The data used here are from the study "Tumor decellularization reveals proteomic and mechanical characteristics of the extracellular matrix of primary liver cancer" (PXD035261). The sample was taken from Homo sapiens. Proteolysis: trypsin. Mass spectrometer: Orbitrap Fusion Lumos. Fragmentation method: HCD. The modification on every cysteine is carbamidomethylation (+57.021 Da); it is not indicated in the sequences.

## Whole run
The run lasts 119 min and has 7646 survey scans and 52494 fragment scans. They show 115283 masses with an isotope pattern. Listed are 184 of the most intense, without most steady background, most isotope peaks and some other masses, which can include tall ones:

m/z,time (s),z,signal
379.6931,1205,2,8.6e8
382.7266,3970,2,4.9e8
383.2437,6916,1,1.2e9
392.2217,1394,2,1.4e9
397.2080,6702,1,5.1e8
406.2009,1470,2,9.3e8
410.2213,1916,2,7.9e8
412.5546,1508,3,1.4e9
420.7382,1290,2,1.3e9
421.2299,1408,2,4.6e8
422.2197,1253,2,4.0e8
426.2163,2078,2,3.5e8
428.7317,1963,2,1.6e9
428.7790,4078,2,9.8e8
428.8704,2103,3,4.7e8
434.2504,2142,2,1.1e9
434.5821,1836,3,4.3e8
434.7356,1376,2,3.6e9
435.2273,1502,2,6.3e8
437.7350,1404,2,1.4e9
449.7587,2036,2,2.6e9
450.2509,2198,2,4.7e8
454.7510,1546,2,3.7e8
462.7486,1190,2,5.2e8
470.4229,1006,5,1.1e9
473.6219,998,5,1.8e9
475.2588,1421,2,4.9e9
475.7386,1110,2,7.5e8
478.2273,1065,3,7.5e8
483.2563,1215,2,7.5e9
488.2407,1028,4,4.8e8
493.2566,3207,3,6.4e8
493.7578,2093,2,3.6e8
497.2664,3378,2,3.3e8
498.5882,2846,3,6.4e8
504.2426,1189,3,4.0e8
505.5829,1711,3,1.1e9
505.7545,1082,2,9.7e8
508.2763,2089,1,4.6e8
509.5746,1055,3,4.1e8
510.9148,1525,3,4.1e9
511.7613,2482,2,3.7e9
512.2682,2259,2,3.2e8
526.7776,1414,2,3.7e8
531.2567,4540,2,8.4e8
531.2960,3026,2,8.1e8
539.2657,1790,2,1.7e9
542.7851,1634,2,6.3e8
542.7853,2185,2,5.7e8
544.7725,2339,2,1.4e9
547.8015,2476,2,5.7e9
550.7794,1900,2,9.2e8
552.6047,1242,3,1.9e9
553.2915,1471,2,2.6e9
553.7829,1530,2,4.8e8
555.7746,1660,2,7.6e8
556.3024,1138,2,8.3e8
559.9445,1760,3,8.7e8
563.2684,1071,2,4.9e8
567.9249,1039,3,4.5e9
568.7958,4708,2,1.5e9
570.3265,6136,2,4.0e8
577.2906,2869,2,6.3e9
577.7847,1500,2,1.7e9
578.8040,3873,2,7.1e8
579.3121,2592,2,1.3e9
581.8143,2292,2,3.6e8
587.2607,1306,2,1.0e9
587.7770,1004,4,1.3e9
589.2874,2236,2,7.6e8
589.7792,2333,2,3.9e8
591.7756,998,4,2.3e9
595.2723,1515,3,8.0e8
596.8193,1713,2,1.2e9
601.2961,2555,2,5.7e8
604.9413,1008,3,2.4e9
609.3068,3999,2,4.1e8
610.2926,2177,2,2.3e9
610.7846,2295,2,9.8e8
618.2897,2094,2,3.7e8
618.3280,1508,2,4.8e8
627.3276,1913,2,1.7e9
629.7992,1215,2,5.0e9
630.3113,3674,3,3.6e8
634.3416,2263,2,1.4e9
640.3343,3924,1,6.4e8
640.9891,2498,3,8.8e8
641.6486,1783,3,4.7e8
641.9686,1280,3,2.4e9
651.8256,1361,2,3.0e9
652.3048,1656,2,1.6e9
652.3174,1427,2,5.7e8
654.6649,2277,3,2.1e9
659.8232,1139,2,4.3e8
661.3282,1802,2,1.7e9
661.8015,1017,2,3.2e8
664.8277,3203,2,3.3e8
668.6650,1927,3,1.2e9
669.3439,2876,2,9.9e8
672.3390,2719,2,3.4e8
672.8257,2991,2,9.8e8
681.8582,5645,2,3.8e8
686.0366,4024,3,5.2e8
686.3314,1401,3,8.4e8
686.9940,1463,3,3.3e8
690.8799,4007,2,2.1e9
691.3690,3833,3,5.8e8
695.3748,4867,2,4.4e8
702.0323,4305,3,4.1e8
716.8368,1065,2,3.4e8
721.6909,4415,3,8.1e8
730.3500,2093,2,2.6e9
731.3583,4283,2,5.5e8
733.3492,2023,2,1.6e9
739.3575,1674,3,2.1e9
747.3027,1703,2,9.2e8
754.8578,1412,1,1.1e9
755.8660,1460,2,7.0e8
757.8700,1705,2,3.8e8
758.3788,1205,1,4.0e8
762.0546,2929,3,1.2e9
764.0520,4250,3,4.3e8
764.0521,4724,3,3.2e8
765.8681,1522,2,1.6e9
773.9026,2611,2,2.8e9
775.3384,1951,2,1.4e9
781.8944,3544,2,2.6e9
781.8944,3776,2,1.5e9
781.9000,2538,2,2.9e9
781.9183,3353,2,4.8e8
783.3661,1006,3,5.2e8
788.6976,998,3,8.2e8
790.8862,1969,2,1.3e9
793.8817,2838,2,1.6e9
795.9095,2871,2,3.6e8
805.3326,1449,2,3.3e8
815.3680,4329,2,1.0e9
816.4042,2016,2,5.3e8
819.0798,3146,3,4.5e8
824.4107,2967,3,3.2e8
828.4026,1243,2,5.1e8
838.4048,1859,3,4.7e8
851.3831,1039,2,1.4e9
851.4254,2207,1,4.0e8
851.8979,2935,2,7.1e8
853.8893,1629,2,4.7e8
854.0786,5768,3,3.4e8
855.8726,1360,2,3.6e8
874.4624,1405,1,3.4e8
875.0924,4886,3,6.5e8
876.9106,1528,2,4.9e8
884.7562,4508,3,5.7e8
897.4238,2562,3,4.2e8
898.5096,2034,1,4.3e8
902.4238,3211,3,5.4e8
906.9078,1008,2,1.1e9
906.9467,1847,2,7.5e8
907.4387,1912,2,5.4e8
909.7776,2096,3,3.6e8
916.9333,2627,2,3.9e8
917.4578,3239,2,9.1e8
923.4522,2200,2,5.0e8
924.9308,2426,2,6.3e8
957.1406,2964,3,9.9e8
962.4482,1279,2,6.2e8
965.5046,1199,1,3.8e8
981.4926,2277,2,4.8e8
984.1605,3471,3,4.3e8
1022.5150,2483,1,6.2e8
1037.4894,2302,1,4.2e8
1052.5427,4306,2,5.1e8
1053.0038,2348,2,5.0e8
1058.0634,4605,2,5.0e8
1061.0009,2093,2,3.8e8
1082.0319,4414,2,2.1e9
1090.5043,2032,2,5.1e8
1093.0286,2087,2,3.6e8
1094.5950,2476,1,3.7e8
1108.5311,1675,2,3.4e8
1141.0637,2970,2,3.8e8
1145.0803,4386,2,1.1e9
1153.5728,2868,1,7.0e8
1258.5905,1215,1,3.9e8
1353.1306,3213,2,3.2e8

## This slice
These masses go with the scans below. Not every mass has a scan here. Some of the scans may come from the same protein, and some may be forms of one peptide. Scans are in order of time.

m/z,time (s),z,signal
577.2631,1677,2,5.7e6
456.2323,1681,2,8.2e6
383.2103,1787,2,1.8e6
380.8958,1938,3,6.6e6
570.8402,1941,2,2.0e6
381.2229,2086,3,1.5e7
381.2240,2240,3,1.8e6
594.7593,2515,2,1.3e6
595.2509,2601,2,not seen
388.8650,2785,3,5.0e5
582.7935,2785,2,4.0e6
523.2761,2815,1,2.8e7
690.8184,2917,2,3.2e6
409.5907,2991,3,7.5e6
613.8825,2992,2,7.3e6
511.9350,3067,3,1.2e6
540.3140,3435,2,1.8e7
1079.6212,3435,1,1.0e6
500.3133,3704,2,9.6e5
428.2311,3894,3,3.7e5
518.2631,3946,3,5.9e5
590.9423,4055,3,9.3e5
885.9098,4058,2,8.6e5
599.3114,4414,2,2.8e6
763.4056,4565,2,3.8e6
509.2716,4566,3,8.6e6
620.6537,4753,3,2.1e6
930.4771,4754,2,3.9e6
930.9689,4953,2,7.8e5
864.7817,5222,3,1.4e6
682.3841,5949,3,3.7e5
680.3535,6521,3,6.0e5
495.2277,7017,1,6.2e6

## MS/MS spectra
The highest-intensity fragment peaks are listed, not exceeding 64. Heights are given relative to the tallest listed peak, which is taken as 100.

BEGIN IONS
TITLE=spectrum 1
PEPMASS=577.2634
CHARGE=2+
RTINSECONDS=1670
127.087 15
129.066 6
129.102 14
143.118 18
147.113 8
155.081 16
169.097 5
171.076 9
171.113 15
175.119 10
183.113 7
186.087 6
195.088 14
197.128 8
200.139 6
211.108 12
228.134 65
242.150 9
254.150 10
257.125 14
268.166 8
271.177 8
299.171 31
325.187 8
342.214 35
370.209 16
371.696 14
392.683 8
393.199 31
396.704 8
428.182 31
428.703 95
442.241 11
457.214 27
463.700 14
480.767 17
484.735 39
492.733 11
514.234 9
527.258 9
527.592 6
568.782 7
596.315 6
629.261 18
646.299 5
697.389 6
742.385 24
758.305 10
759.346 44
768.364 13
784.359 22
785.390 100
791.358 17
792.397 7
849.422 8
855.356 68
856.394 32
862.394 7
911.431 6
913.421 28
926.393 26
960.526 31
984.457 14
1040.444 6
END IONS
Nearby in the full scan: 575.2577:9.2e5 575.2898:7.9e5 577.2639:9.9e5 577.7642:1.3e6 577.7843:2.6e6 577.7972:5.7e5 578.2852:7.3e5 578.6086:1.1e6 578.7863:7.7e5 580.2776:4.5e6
Peak labels:
- 147.113: y1
- 457.214: y3
- 514.234: y4
- 629.261: y5
- 758.305: y6
- 855.356: y7
- 428.182: y7^2+
- 926.393: y8
- 463.700: y8^2+
- 1040.444: y9
- 228.134: b2
- 299.171: b3
- 129.102: y1-H2O
- 791.358: y7-CH4SO
- 862.394: y8-CH4SO
- 211.108: b2-NH3
- 200.139: a2
- 271.177: a3
Leading candidate: LNAPEN(deam)GYM(ox)K, 99%
Protein: Sushi repeat-containing protein SRPX (SRPX, P78539)

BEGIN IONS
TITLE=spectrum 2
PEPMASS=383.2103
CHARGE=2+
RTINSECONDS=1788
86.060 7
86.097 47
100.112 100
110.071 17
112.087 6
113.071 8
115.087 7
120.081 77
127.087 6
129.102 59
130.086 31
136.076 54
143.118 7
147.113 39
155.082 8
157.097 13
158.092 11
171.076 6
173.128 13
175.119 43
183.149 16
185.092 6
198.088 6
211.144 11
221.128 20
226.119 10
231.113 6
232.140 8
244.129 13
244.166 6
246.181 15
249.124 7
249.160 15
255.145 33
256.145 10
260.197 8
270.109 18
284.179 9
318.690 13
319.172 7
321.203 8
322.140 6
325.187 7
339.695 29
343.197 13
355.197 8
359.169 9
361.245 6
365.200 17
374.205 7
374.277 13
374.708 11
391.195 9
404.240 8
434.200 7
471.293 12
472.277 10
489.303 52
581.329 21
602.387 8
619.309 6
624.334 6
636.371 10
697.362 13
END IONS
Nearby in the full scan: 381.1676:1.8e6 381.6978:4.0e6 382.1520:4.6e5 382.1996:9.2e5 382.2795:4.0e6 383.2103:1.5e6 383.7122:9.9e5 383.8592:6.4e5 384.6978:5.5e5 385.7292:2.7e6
Peak labels:
- 147.113: y1
- 260.197: y2
- 361.245: y3
- 581.329: y5
- 339.695: y6^2+
- 185.092: b2
- 619.309: b6
- 129.102: y1-H2O
- 130.086: y1-NH3
- 157.097: a2
- 374.205: parent-H2O^2+
- 322.140: internal GYT
- 86.097: immonium L/I
- 136.076: immonium Y
Leading candidate: SPGYTLK, 95%
Protein: Sushi repeat-containing protein SRPX (SRPX, P78539)

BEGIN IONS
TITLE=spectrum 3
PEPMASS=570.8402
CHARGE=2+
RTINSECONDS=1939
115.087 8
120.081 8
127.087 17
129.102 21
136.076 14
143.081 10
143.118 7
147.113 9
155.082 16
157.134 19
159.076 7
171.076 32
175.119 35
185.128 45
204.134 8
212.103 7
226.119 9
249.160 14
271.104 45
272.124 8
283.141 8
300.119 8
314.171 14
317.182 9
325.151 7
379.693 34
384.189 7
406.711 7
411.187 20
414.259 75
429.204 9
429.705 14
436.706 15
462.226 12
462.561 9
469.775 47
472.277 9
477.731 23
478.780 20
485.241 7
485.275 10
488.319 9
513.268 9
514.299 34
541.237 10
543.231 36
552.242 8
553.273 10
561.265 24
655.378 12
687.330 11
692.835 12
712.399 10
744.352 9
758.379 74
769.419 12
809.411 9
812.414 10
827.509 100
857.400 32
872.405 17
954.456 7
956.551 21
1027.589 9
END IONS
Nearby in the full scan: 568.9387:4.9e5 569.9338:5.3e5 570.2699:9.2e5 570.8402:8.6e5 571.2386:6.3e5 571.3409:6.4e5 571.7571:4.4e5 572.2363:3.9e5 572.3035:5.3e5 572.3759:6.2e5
Peak labels:
- 175.119: y1
- 488.319: y4
- 827.509: y7
- 414.259: y7^2+
- 956.551: y8
- 478.780: y8^2+
- 1027.589: y9
- 514.299: y9^2+
- 185.128: b2
- 314.171: b3
- 469.775: y8-H2O^2+
- 157.134: a2
Leading candidate: IAEPNKLTVR, 99%
Protein: Sushi repeat-containing protein SRPX (SRPX, P78539)

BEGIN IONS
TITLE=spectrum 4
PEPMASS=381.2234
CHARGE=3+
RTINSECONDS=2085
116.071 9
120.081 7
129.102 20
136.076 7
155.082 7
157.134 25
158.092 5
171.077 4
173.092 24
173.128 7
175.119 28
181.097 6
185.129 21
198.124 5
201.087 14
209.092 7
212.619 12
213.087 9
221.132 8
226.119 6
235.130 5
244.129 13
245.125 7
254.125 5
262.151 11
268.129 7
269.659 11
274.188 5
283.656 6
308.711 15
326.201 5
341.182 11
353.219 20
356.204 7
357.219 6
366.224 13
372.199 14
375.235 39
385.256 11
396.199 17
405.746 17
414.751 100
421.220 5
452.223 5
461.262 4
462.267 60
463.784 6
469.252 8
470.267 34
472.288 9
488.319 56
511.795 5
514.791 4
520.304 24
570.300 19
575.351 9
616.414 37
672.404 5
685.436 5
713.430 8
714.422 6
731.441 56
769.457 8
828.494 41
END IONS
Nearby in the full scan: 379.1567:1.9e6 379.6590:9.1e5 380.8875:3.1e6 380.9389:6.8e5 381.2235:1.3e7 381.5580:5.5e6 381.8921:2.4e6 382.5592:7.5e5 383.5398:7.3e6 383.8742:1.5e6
Compared with scan 3, the neutral mass is about 0.98 Da heavier. Recurring here: that scan's b2, y1 and y4. Shifted by that mass, divided by the ion's charge: scan 3's y7 to 828.494, y7^2+ to 414.751, y9^2+ to 514.791.
Peak labels:
- 175.119: y1
- 274.188: y2
- 375.235: y3
- 488.319: y4
- 616.414: y5
- 308.711: y5^2+
- 731.441: y6
- 366.224: y6^2+
- 828.494: y7
- 414.751: y7^2+
- 514.791: y9^2+
- 185.129: b2
- 158.092: y1-NH3
- 713.430: y6-H2O
- 405.746: y7-H2O^2+
- 470.267: y8-H2O^2+
- 157.134: a2
- 173.092: internal AE-CO
- 201.087: internal AE
- 213.087: internal PN(deam)
- 244.129: internal N(deam)K
- 341.182: internal PN(deam)K
Leading candidate: IAEPN(deam)KLTVR, 99%
Protein: Sushi repeat-containing protein SRPX (SRPX, P78539)

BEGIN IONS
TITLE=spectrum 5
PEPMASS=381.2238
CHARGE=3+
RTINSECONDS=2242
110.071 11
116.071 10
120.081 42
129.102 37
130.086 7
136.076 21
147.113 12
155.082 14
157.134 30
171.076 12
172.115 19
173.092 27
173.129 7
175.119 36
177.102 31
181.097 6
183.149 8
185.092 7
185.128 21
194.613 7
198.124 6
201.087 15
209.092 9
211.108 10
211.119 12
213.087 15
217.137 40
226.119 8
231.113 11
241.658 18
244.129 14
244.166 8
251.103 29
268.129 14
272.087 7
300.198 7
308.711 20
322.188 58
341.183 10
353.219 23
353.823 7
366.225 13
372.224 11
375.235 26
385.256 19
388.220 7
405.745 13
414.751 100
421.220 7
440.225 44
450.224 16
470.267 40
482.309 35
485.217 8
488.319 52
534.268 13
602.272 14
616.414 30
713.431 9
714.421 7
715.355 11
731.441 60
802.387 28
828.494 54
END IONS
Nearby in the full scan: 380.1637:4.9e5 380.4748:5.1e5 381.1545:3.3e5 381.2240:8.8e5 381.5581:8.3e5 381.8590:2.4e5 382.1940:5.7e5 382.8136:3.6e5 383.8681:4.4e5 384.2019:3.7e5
The same precursor as scan 4, but 3 min later. Recurring here: scan 4's y3, y4, y5, y5^2+, y6, y6^2+, y7 and y7^2+.
Peak labels:
- 175.119: y1
- 375.235: y3
- 488.319: y4
- 616.414: y5
- 308.711: y5^2+
- 731.441: y6
- 366.225: y6^2+
- 828.494: y7
- 414.751: y7^2+
- 185.128: b2
- 300.198: y5-NH3^2+
- 713.431: y6-H2O
- 714.421: y6-NH3
- 405.745: y7-H2O^2+
- 470.267: y8-H2O^2+
- 157.134: a2
- 341.183: internal PN(deam)K
Leading candidate: IAEPN(deam)KLTVR, 99%
Protein: Sushi repeat-containing protein SRPX (SRPX, P78539)

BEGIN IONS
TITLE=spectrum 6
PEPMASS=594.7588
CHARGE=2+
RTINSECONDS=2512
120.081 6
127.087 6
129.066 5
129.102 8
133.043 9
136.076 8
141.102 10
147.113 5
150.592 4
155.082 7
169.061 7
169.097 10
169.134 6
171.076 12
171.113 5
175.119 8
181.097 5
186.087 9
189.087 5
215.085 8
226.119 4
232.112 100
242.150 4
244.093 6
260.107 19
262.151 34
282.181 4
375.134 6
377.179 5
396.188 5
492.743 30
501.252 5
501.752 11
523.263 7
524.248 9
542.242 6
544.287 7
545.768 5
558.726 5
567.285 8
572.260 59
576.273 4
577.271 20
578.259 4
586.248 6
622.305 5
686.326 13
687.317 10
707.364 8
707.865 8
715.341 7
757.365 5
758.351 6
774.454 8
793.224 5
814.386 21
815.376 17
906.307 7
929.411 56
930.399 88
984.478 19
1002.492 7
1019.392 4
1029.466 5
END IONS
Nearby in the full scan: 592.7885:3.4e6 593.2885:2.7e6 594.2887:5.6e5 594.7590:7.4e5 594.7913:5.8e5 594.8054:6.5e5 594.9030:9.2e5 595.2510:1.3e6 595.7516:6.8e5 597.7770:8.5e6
Peak labels:
- 175.119: y1
- 262.151: y2
- 523.263: y4
- 686.326: y5
- 757.365: y6
- 814.386: y7
- 929.411: y8
- 260.107: b2
- 375.134: b3
- 133.043: a1
- 232.112: a2
- 586.248: parent-NH3^2+
- 244.093: internal DGA
- 120.081: immonium F
- 136.076: immonium Y
Leading candidate: CVDGAYFNSR, 99%
Protein: Sushi repeat-containing protein SRPX (SRPX, P78539)

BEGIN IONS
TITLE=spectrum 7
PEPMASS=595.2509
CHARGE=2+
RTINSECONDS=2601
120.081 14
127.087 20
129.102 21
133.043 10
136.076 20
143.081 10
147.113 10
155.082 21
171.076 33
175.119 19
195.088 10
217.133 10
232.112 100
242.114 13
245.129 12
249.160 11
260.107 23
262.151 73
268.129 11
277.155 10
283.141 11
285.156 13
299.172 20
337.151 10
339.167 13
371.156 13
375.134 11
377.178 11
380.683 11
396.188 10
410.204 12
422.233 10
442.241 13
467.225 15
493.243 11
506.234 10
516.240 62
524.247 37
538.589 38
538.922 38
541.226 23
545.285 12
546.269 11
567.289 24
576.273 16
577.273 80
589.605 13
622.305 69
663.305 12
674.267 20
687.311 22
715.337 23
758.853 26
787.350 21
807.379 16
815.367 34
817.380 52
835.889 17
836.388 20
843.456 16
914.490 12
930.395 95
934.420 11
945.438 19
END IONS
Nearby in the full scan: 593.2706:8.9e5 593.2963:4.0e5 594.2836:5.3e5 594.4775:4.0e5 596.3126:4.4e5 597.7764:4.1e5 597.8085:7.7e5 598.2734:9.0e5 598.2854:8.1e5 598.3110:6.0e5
Compared with scan 6, this peptide measures about 0.98 Da heavier. The peaks in common include scan 6's b2, b3, y1 and y2. Shifted by that mass: scan 6's y4 to 524.247, y5 to 687.311, y7 to 815.367, y8 to 930.395.
Peak labels:
- 175.119: y1
- 262.151: y2
- 377.178: y3
- 524.247: y4
- 687.311: y5
- 815.367: y7
- 930.395: y8
- 260.107: b2
- 375.134: b3
- 506.234: y4-H2O
- 133.043: a1
- 232.112: a2
- 120.081: immonium F
- 136.076: immonium Y
Leading candidate: CVDGAYFN(deam)SR, 99%
Protein: Sushi repeat-containing protein SRPX (SRPX, P78539)

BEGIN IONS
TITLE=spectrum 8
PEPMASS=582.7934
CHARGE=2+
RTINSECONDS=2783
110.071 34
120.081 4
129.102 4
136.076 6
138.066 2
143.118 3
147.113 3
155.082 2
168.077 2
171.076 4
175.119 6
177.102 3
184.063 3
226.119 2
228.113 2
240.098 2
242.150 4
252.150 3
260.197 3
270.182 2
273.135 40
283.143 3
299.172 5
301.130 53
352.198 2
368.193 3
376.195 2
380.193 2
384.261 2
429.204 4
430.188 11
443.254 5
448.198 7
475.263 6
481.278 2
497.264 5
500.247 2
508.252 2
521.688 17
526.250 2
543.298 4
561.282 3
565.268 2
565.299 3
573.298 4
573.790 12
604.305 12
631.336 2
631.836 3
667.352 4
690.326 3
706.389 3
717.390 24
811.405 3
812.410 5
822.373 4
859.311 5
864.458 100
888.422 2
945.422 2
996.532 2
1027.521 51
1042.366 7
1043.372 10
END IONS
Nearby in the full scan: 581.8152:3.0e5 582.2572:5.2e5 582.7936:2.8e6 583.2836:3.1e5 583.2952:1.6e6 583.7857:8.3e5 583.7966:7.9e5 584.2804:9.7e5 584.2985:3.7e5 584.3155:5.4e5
Peak labels:
- 175.119: y1
- 376.195: y3
- 475.263: y4
- 604.305: y5
- 717.390: y6
- 864.458: y7
- 1027.521: y8
- 301.130: b2
- 448.198: b3
- 561.282: b4
- 690.326: b5
- 430.188: b3-H2O
- 273.135: a2
- 573.790: parent-H2O^2+
- 110.071: immonium H
- 120.081: immonium F
- 136.076: immonium Y
Leading candidate: HYFIEVNSR, 99%
Protein: Pyruvate carboxylase, mitochondrial (PC, P11498)

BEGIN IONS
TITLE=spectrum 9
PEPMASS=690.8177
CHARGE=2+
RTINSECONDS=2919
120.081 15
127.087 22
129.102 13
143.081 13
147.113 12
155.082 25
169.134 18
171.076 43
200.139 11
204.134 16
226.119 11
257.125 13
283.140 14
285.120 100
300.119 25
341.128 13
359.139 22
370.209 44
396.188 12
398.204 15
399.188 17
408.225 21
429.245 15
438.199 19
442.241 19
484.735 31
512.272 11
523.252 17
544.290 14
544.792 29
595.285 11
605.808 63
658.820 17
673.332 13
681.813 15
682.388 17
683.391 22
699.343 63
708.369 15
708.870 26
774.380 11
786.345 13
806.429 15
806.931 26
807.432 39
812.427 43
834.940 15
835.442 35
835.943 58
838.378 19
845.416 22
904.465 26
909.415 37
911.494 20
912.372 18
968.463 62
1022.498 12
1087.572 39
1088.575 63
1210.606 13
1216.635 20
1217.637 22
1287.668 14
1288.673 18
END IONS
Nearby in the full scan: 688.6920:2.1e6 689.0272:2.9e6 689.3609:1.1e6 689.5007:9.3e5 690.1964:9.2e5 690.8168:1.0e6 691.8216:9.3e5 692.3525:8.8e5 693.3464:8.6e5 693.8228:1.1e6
Peak labels:
- 147.113: y1
- 408.225: y4
- 523.252: y5
- 838.378: y8
- 909.415: y9
- 1022.498: y10
- 359.139: b3
- 129.102: y1-H2O
- 774.380: y8-CH4SO
- 845.416: y9-CH4SO
- 341.128: b3-H2O
- 658.820: parent-CH4SO^2+
- 681.813: parent-H2O^2+
- 120.081: immonium F
Leading candidate: CPTLAM(ox)PAN(deam)GGFK, 80%; or CPTLAMP(ox)AN(deam)GGFK, 5%
Protein: Sushi repeat-containing protein SRPX (SRPX, P78539)

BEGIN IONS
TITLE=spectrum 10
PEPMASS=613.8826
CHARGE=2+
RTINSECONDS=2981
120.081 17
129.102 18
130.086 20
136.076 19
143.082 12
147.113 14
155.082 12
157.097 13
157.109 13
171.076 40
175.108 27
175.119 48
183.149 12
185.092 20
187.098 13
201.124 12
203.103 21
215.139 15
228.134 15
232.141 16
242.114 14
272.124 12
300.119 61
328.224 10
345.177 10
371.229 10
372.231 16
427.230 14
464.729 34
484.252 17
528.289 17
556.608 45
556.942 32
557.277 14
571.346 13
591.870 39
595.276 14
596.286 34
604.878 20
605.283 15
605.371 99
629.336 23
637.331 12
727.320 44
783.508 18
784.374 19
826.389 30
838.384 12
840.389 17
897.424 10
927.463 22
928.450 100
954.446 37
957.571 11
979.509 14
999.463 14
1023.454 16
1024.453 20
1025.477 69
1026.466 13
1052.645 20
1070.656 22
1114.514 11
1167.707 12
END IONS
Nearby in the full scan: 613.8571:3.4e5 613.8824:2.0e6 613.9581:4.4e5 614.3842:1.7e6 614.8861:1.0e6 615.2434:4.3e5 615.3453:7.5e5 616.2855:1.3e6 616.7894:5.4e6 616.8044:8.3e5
Peak labels:
- 175.119: y1
- 957.571: y9
- 1070.656: y10
- 783.508: b7
- 1052.645: b10
- 157.109: y1-H2O
- 427.230: y4-NH3
- 604.878: parent-H2O^2+
- 605.371: parent-NH3^2+
Leading candidate: RLLIVSTPTAR, 90%
Protein: Sushi repeat-containing protein SRPX (SRPX, P78539)

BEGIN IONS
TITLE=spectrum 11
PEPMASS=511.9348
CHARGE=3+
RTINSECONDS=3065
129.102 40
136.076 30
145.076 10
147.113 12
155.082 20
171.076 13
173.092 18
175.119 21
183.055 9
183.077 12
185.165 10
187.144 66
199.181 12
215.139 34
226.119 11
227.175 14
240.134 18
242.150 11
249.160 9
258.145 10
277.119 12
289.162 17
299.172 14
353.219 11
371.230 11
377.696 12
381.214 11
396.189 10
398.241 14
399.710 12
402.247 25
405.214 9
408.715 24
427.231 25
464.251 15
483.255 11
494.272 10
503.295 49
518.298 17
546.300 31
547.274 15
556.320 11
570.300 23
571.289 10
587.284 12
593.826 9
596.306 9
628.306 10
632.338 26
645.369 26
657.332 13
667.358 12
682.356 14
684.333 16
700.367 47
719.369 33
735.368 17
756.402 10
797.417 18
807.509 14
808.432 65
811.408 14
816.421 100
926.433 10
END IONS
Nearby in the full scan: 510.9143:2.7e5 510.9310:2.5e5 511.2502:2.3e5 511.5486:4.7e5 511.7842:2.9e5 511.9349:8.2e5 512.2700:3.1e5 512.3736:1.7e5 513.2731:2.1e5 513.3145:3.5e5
Peak labels:
- 175.119: y1
- 289.162: y2
- 402.247: y3
- 503.295: y4
- 632.338: y5
- 719.369: y6
- 816.421: y7
- 408.715: y7^2+
- 593.826: y10^2+
- 667.358: y11^2+
- 183.077: b2-H2O
- 587.284: b5-H2O
- 700.367: b6-H2O
- 797.417: b7-H2O
- 399.710: b7-NH3^2+
- 173.092: a2
- 353.219: internal EKI-H2O
- 371.230: internal EKI
- 405.214: internal FEK
- 518.298: internal FEKI
Leading candidate: EAFEKIPSETLNR, 99%
Protein: Transforming growth factor-beta-induced protein ig-h3 (TGFBI, Q15582)

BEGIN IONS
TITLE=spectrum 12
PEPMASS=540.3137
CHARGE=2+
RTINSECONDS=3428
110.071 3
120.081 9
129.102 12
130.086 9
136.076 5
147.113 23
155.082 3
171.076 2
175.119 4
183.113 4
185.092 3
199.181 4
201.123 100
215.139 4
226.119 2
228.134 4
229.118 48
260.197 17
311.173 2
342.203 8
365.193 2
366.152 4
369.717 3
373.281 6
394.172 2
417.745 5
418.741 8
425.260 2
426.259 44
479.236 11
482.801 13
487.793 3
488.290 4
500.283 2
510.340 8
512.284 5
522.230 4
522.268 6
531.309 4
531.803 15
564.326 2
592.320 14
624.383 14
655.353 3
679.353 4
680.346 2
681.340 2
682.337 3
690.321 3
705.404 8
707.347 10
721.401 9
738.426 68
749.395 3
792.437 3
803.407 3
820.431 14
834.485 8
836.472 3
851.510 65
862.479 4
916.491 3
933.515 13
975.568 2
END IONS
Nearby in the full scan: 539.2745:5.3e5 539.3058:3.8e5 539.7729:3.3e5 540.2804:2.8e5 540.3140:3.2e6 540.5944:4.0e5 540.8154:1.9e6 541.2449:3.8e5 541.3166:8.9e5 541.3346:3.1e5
Peak labels:
- 147.113: y1
- 260.197: y2
- 373.281: y3
- 510.340: y4
- 624.383: y5
- 738.426: y6
- 369.717: y6^2+
- 851.510: y7
- 426.259: y7^2+
- 482.801: y8^2+
- 229.118: b2
- 342.203: b3
- 707.347: b6
- 820.431: b7
- 933.515: b8
- 129.102: y1-H2O
- 130.086: y1-NH3
- 721.401: y6-NH3
- 834.485: y7-NH3
- 417.745: y7-NH3^2+
- 690.321: b6-NH3
- 803.407: b7-NH3
- 916.491: b8-NH3
- 201.123: a2
- 679.353: a6
- 792.437: a7
- 531.309: parent-H2O^2+
- 531.803: parent-NH3^2+
- 228.134: internal LN
- 365.193: internal NHI
- 366.152: internal NNH
- 479.236: internal LNNH
- 110.071: immonium H
Leading candidate: DLLNNHILK, 99%
Protein: Transforming growth factor-beta-induced protein ig-h3 (TGFBI, Q15582)

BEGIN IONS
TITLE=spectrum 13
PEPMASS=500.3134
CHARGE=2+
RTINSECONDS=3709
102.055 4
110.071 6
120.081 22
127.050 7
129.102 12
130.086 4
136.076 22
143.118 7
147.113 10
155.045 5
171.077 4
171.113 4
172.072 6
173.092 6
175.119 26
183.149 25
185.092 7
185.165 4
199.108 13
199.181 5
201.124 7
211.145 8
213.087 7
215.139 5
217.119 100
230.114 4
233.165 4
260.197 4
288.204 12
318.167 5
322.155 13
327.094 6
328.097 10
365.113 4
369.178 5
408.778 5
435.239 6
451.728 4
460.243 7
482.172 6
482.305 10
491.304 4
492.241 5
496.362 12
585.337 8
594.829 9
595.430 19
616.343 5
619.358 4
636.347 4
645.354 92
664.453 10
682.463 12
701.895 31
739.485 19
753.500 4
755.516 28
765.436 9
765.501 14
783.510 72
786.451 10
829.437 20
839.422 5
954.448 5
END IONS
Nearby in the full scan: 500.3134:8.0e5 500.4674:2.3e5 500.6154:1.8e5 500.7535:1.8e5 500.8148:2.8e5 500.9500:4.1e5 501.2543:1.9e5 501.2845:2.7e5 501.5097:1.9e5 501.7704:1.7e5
Peak labels:
- 217.119: y2
- 318.167: y3
- 496.362: b4
- 595.430: b5
- 682.463: b6
- 783.510: b7
- 102.055: y1-H2O
- 199.108: y2-H2O
- 664.453: b6-H2O
- 765.501: b7-H2O
- 755.516: a7
Leading candidate: RLLIVSTPT, 98%
Protein: Sushi repeat-containing protein SRPX (SRPX, P78539)

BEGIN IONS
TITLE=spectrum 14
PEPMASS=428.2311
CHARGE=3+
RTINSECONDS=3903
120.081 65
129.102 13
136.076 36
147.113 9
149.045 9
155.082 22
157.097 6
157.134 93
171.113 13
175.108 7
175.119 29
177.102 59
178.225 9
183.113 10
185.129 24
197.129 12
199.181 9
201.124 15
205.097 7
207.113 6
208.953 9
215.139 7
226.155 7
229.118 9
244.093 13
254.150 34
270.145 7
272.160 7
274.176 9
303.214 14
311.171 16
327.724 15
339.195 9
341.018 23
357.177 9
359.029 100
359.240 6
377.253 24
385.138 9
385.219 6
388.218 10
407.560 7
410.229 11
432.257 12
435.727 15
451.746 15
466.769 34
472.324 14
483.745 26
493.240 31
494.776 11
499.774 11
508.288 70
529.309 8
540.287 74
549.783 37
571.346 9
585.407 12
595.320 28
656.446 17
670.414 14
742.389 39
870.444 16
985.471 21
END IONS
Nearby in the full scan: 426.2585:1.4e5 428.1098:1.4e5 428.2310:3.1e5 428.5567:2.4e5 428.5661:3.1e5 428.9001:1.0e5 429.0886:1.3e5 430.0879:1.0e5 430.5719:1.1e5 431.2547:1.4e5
Peak labels:
- 175.119: y1
- 303.214: y2
- 432.257: y3
- 595.320: y4
- 742.389: y5
- 870.444: y6
- 435.727: y6^2+
- 985.471: y7
- 493.240: y7^2+
- 549.783: y8^2+
- 185.129: b2
- 157.134: a2
- 357.177: internal LDQ
- 120.081: immonium F
- 136.076: immonium Y
Leading candidate: ALLDQFYEKR, 99%
Protein: Sushi repeat-containing protein SRPX (SRPX, P78539)

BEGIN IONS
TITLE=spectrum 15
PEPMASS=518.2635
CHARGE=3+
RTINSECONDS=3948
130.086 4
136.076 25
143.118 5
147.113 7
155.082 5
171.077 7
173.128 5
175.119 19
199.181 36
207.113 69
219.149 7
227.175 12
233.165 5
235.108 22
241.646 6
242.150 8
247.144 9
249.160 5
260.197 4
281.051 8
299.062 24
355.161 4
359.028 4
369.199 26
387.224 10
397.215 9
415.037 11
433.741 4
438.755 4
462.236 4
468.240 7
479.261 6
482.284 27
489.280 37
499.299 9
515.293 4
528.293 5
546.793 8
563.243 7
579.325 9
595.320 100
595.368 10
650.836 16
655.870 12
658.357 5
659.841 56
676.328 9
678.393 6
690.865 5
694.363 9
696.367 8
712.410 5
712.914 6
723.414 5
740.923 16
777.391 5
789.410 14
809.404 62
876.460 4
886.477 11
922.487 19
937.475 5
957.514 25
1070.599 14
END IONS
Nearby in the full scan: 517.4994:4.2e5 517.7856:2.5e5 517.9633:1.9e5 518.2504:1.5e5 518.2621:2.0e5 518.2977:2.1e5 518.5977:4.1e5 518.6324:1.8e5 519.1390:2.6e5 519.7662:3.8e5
Peak labels:
- 175.119: y1
- 438.755: y7^2+
- 489.280: y8^2+
- 546.793: y9^2+
- 595.320: y10^2+
- 397.215: y10^3+
- 659.841: y11^2+
- 235.108: b2
- 650.836: y11-H2O^2+
- 207.113: a2
Leading candidate: SFQ(deam)PDTGRIEVFR, 99%
Protein: Pyruvate carboxylase, mitochondrial (PC, P11498)

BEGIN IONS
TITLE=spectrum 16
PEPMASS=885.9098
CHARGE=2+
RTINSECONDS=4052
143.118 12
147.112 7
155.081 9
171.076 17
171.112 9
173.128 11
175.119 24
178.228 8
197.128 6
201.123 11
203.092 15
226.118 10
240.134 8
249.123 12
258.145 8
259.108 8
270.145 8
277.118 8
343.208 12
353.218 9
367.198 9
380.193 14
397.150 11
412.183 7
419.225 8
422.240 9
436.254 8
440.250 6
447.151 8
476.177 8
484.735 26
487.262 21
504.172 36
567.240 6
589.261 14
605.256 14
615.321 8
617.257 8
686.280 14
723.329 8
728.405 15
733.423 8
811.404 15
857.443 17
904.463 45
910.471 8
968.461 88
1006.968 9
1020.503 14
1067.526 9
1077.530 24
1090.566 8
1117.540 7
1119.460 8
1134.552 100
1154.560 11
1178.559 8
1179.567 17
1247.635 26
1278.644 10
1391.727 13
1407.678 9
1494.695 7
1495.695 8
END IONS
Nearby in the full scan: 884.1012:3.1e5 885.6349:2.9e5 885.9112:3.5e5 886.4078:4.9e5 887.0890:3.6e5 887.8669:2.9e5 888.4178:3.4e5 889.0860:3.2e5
Peak labels:
- 175.119: y1
- 343.208: y3
- 487.262: y5
- 615.321: y6
- 728.405: y7
- 857.443: y8
- 1020.503: y9
- 1077.530: y10
- 1134.552: y11
- 1247.635: y12
- 1407.678: y13
- 1494.695: y14
- 277.118: b2
- 259.108: b2-H2O
- 249.123: a2
- 1495.695: y14 isotope
Leading candidate: EFSCIGGYELQGSPAR, 99%
Protein: Sushi repeat-containing protein SRPX (SRPX, P78539)

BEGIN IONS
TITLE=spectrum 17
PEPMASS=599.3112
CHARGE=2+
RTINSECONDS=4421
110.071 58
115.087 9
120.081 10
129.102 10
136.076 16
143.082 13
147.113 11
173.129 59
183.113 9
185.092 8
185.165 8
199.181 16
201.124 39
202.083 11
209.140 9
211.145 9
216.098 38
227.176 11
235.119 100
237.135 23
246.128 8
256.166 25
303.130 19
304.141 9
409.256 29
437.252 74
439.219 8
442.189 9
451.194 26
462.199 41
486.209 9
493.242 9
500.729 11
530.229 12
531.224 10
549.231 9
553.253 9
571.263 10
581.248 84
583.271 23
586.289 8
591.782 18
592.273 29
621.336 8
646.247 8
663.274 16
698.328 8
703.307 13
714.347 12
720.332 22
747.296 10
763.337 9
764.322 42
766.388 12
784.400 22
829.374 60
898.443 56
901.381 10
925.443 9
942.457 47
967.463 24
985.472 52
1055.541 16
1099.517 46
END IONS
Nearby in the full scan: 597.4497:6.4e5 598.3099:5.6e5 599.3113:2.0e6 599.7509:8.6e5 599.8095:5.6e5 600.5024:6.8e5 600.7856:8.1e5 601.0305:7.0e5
Peak labels:
- 147.113: y1
- 439.219: y3
- 586.289: y4
- 714.347: y5
- 829.374: y6
- 942.457: y7
- 1055.541: y8
- 143.082: b2
- 256.166: b3
- 129.102: y1-H2O
- 115.087: a2
- 120.081: immonium F
- 136.076: immonium Y
Leading candidate: AALLDQFYEK, 99%
Protein: Sushi repeat-containing protein SRPX (SRPX, P78539)

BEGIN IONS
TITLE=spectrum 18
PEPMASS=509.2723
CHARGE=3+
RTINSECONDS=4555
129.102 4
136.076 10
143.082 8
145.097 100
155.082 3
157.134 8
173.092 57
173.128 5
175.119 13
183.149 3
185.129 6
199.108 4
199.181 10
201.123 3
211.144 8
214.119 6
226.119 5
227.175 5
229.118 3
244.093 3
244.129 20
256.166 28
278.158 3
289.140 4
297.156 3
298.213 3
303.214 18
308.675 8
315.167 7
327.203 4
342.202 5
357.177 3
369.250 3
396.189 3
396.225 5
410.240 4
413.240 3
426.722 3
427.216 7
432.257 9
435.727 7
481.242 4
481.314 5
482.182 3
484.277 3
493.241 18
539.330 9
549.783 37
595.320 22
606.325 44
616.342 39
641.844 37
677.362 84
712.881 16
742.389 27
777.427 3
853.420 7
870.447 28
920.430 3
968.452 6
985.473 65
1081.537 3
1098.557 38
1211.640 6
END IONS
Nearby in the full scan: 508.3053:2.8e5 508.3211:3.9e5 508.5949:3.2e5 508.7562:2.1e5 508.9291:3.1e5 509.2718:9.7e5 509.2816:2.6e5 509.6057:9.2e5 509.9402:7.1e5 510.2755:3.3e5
Relative to scan 14, this peptide measures about 243.12 Da heavier. Shared peaks include that scan's y3, y4, y5, y6, y6^2+, y7, y7^2+ and y8^2+.
Peak labels:
- 175.119: y1
- 303.214: y2
- 432.257: y3
- 595.320: y4
- 742.389: y5
- 870.447: y6
- 435.727: y6^2+
- 985.473: y7
- 493.241: y7^2+
- 1098.557: y8
- 549.783: y8^2+
- 1211.640: y9
- 606.325: y9^2+
- 641.844: y10^2+
- 677.362: y11^2+
- 712.881: y12^2+
- 173.092: b2
- 244.129: b3
- 315.167: b4
- 853.420: y6-NH3
- 426.722: y6-H2O^2+
- 427.216: y6-NH3^2+
- 968.452: y7-NH3
- 1081.537: y8-NH3
- 155.082: b2-H2O
- 226.119: b3-H2O
- 297.156: b4-H2O
- 410.240: b5-H2O
- 145.097: a2
- 143.082: internal AA
- 157.134: internal AL-CO
- 185.129: internal AL
- 199.181: internal LL-CO
- 201.123: internal LD-CO
- 214.119: internal AAA
- 227.175: internal LL
- 229.118: internal LD
- 244.093: internal DQ
- 256.166: internal AAL
- 298.213: internal ALL
- 327.203: internal AAAL
- 342.202: internal LLD
- 357.177: internal LDQ
- 369.250: internal AALL
- 413.240: internal ALLD
- 136.076: immonium Y
Leading candidate: TAAALLDQFYEKR, 99%
Protein: Sushi repeat-containing protein SRPX (SRPX, P78539)

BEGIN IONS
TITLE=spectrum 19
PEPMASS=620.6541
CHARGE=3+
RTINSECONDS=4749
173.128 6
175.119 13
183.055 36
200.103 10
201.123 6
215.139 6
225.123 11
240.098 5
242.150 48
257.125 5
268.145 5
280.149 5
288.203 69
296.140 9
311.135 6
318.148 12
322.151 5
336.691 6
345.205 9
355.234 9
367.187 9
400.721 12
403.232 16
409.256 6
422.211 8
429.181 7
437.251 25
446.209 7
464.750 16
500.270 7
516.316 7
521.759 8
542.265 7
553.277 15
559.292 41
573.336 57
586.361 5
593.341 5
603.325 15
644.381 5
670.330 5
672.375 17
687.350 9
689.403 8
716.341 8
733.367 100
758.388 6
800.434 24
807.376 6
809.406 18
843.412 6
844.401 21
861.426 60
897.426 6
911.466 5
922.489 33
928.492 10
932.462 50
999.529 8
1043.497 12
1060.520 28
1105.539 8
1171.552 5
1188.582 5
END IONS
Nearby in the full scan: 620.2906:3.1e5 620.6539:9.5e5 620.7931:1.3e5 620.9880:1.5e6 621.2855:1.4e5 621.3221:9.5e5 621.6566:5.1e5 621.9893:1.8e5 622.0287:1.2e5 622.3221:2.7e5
Peak labels:
- 175.119: y1
- 288.203: y2
- 403.232: y3
- 516.316: y4
- 573.336: y5
- 733.367: y6
- 367.187: y6^2+
- 861.426: y7
- 932.462: y8
- 1060.520: y9
- 1188.582: y10
- 242.150: b2
- 355.234: b3
- 559.292: b5
- 672.375: b6
- 800.434: b7
- 928.492: b8
- 999.529: b9
- 716.341: y6-NH3
- 843.412: y7-H2O
- 844.401: y7-NH3
- 422.211: y7-H2O^2+
- 1043.497: y9-NH3
- 521.759: y9-H2O^2+
- 1171.552: y10-NH3
- 225.123: b2-NH3
- 542.265: b5-NH3
- 911.466: b8-NH3
- 644.381: a6
- 200.103: internal QA
- 257.125: internal QQ
- 318.148: internal LGM(ox)
- 446.209: internal QLGM(ox)
Leading candidate: LQLGM(ox)LQQAQCGLDLR, 99%
Protein: Sushi repeat-containing protein SRPX (SRPX, P78539)

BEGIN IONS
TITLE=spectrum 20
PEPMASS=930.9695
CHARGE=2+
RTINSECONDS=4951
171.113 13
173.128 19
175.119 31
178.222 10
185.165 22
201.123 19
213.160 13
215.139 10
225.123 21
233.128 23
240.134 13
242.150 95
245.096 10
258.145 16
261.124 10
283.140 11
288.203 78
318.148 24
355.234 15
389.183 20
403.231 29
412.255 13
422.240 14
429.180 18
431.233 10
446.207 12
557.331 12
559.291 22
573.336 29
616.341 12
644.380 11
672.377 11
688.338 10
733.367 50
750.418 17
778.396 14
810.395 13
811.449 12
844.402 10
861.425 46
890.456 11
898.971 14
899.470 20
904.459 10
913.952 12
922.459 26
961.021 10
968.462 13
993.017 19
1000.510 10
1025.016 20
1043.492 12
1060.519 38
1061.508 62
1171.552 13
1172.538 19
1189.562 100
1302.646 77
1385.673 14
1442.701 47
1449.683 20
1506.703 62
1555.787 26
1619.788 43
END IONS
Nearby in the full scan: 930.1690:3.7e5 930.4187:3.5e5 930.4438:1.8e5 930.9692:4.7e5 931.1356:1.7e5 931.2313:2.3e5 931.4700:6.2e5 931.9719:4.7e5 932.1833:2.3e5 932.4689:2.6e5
Relative to scan 19, the neutral mass is about 0.98 Da heavier. Recurring here: that scan's b6, y1, y2, y3, y5, y6, y7 and y9. Shifted by that mass: scan 19's b9 to 1000.510, y10 to 1189.562.
Peak labels:
- 175.119: y1
- 288.203: y2
- 403.231: y3
- 573.336: y5
- 733.367: y6
- 861.425: y7
- 1060.519: y9
- 1189.562: y10
- 1302.646: y11
- 1449.683: y12
- 1506.703: y13
- 1619.788: y14
- 810.395: y14^2+
- 242.150: b2
- 355.234: b3
- 412.255: b4
- 559.291: b5
- 672.377: b6
- 1000.510: b9
- 844.402: y7-NH3
- 1043.492: y9-NH3
- 1171.552: y10-H2O
- 1172.538: y10-NH3
- 1442.701: y13-CH4SO
- 1555.787: y14-CH4SO
- 778.396: y14-CH4SO^2+
- 225.123: b2-NH3
- 644.380: a6
- 898.971: parent-CH4SO^2+
- 922.459: parent-NH3^2+
- 171.113: internal LG
- 318.148: internal LGM(ox)
- 431.233: internal LGM(ox)L
- 446.207: internal QLGM(ox)
- 899.470: parent-CH4SO^2+ isotope
Leading candidate: LQLGM(ox)LQ(deam)QAQCGLDLR, 75%; or LQLGM(ox)LQQ(deam)AQCGLDLR, 25%
Protein: Sushi repeat-containing protein SRPX (SRPX, P78539)

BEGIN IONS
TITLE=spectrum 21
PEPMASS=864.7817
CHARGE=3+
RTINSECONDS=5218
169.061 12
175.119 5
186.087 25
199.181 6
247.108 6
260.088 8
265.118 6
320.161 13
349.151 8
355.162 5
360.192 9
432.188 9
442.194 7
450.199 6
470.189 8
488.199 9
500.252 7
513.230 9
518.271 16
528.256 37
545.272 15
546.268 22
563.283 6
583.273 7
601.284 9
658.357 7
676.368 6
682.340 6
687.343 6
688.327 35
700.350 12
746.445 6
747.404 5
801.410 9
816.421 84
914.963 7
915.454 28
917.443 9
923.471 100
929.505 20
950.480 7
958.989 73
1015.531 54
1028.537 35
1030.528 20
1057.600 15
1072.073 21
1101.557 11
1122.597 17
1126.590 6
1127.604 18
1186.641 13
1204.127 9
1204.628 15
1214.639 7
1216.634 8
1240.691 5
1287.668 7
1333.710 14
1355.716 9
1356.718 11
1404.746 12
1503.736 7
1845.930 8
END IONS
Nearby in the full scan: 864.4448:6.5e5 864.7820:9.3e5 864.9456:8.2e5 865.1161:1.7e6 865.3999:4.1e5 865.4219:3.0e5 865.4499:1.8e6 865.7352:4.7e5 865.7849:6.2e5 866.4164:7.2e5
Peak labels:
- 175.119: y1
- 816.421: y7
- 929.505: y8
- 1057.600: y9
- 1186.641: y10
- 1333.710: y11
- 1404.746: y12
- 1845.930: y16
- 923.471: y16^2+
- 958.989: y17^2+
- 1015.531: y18^2+
- 1072.073: y19^2+
- 1122.597: y20^2+
- 1204.127: y21^2+
- 186.087: b2
- 349.151: b3
- 450.199: b4
- 563.283: b5
- 676.368: b6
- 747.404: b7
- 914.963: y16-NH3^2+
- 950.480: y17-NH3^2+
- 169.061: b2-NH3
- 432.188: b4-H2O
- 545.272: b5-H2O
- 658.357: b6-H2O
- 247.108: internal YT-H2O
- 265.118: internal YT
- 442.194: internal PTNE
- 513.230: internal PTNEA
- 1204.628: y21^2+ isotope
Leading candidate: GQYTLLAPTNEAFEKIPSETLNR, 99%
Protein: Transforming growth factor-beta-induced protein ig-h3 (TGFBI, Q15582)

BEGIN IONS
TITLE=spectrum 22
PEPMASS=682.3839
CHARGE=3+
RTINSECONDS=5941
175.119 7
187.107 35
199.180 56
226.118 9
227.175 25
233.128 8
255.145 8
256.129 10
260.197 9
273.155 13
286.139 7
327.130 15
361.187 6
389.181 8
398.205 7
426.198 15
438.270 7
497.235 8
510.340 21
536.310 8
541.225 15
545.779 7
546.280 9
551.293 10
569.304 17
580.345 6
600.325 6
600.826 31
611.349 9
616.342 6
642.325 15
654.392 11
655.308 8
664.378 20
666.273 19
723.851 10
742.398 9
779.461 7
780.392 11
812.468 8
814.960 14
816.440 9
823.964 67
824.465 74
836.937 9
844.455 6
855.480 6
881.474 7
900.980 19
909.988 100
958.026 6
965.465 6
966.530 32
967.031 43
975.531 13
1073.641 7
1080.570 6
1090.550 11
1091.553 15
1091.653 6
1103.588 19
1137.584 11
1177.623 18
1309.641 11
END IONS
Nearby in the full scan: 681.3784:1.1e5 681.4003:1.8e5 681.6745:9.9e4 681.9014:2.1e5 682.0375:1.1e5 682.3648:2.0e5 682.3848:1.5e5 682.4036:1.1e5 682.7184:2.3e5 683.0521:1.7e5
Peak labels:
- 260.197: y2
- 510.340: y4
- 823.964: y14^2+
- 881.474: y15^2+
- 909.988: y16^2+
- 966.530: y17^2+
- 227.175: b2
- 1080.570: b10
- 836.937: b15^2+
- 814.960: y14-H2O^2+
- 900.980: y16-H2O^2+
- 958.026: y17-NH3^2+
- 199.180: a2
- 286.139: internal LGD
- 824.465: y14^2+ isotope
- 967.031: y17^2+ isotope
Leading candidate: ILGDPEALRDLLNN(deam)HILK, 55%; or ILGDPEALRDLLN(deam)NHILK, 35%
Protein: Transforming growth factor-beta-induced protein ig-h3 (TGFBI, Q15582)

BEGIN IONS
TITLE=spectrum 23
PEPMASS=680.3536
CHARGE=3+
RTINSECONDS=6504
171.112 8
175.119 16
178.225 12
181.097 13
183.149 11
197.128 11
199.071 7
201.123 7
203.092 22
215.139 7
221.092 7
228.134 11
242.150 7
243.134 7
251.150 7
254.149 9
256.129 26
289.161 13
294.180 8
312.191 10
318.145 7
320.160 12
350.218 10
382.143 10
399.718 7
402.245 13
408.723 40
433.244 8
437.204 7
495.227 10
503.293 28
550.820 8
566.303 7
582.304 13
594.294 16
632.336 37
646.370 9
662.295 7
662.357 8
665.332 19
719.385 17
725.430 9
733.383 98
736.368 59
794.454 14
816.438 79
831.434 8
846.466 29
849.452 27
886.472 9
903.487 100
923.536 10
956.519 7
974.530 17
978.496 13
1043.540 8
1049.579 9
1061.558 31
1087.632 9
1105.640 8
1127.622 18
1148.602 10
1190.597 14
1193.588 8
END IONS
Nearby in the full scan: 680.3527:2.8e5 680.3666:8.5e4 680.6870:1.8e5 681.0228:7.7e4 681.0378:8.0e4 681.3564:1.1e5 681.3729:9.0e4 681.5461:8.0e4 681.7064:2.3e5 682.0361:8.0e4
Peak labels:
- 175.119: y1
- 289.161: y2
- 402.245: y3
- 503.293: y4
- 632.336: y5
- 733.383: y6
- 846.466: y7
- 903.487: y8
- 974.530: y9
- 1061.558: y10
- 1190.597: y11
- 382.143: b3
- 495.227: b4
- 594.294: b5
- 665.332: b6
- 736.368: b7
- 849.452: b8
- 978.496: b9
- 1193.588: b12
- 956.519: y9-H2O
- 1043.540: y10-H2O
- 318.145: b3-CH4SO
- 566.303: a5
- 171.112: internal VA
- 197.128: internal LT-H2O
- 215.139: internal LT
- 228.134: internal LN
- 242.150: internal VAA
- 243.134: internal IQ(deam)
Leading candidate: FSM(ox)LVAAIQ(deam)SAGLTETLNR, 99%
Protein: Transforming growth factor-beta-induced protein ig-h3 (TGFBI, Q15582)

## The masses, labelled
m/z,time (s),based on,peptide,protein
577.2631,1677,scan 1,LNAPEN(deam)GYM(ox)K,SRPX
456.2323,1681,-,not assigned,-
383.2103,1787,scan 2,SPGYTLK,SRPX
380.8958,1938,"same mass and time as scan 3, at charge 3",IAEPNKLTVR,SRPX
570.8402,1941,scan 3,IAEPNKLTVR,SRPX
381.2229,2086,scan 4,IAEPN(deam)KLTVR,SRPX
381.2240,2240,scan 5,IAEPN(deam)KLTVR,SRPX
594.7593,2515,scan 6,CVDGAYFNSR,SRPX
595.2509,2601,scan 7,CVDGAYFN(deam)SR,SRPX
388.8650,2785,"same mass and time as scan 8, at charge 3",HYFIEVNSR,PC
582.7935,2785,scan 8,HYFIEVNSR,PC
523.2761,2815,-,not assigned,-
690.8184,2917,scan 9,CPTLAM(ox)PAN(deam)GGFK (site uncertain),SRPX
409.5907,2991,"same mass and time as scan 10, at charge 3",RLLIVSTPTAR,SRPX
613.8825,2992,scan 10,RLLIVSTPTAR,SRPX
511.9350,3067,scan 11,EAFEKIPSETLNR,TGFBI
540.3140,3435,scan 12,DLLNNHILK,TGFBI
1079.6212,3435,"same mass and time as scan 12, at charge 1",DLLNNHILK,TGFBI
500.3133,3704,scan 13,RLLIVSTPT,SRPX
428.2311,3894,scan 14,ALLDQFYEKR,SRPX
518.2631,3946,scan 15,SFQ(deam)PDTGRIEVFR,PC
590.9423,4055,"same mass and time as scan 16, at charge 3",EFSCIGGYELQGSPAR,SRPX
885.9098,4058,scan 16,EFSCIGGYELQGSPAR,SRPX
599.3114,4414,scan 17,AALLDQFYEK,SRPX
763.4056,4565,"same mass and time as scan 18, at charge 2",TAAALLDQFYEKR,SRPX
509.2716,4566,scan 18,TAAALLDQFYEKR,SRPX
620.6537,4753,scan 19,LQLGM(ox)LQQAQCGLDLR,SRPX
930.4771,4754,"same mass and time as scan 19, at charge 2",LQLGM(ox)LQQAQCGLDLR,SRPX
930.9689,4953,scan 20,LQLGM(ox)LQ(deam)QAQCGLDLR (site uncertain),SRPX
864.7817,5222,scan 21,GQYTLLAPTNEAFEKIPSETLNR,TGFBI
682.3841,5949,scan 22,ILGDPEALRDLLNN(deam)HILK (site uncertain),TGFBI
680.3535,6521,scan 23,FSM(ox)LVAAIQ(deam)SAGLTETLNR,TGFBI
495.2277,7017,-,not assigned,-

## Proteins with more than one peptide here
- Scans 1, 2, 3, 4, 5, 6, 7, 9, 10, 13, 14, 16, 17, 18, 19 and 20: 12 peptides of Sushi repeat-containing protein SRPX (SRPX, P78539). These scans cover residues 120-142, 148-154, 191-200, 265-274, 287-302, 328-351 and 357-372 of its 464 residues.
- Scans 8 and 15: 2 peptides of Pyruvate carboxylase, mitochondrial (PC, P11498). These scans cover residues 320-328 and 386-398 of its 1178 residues.
- Scans 11, 12, 21, 22 and 23: 5 peptides of Transforming growth factor-beta-induced protein ig-h3 (TGFBI, Q15582). These scans cover residues 273-313 and 515-533 of its 683 residues.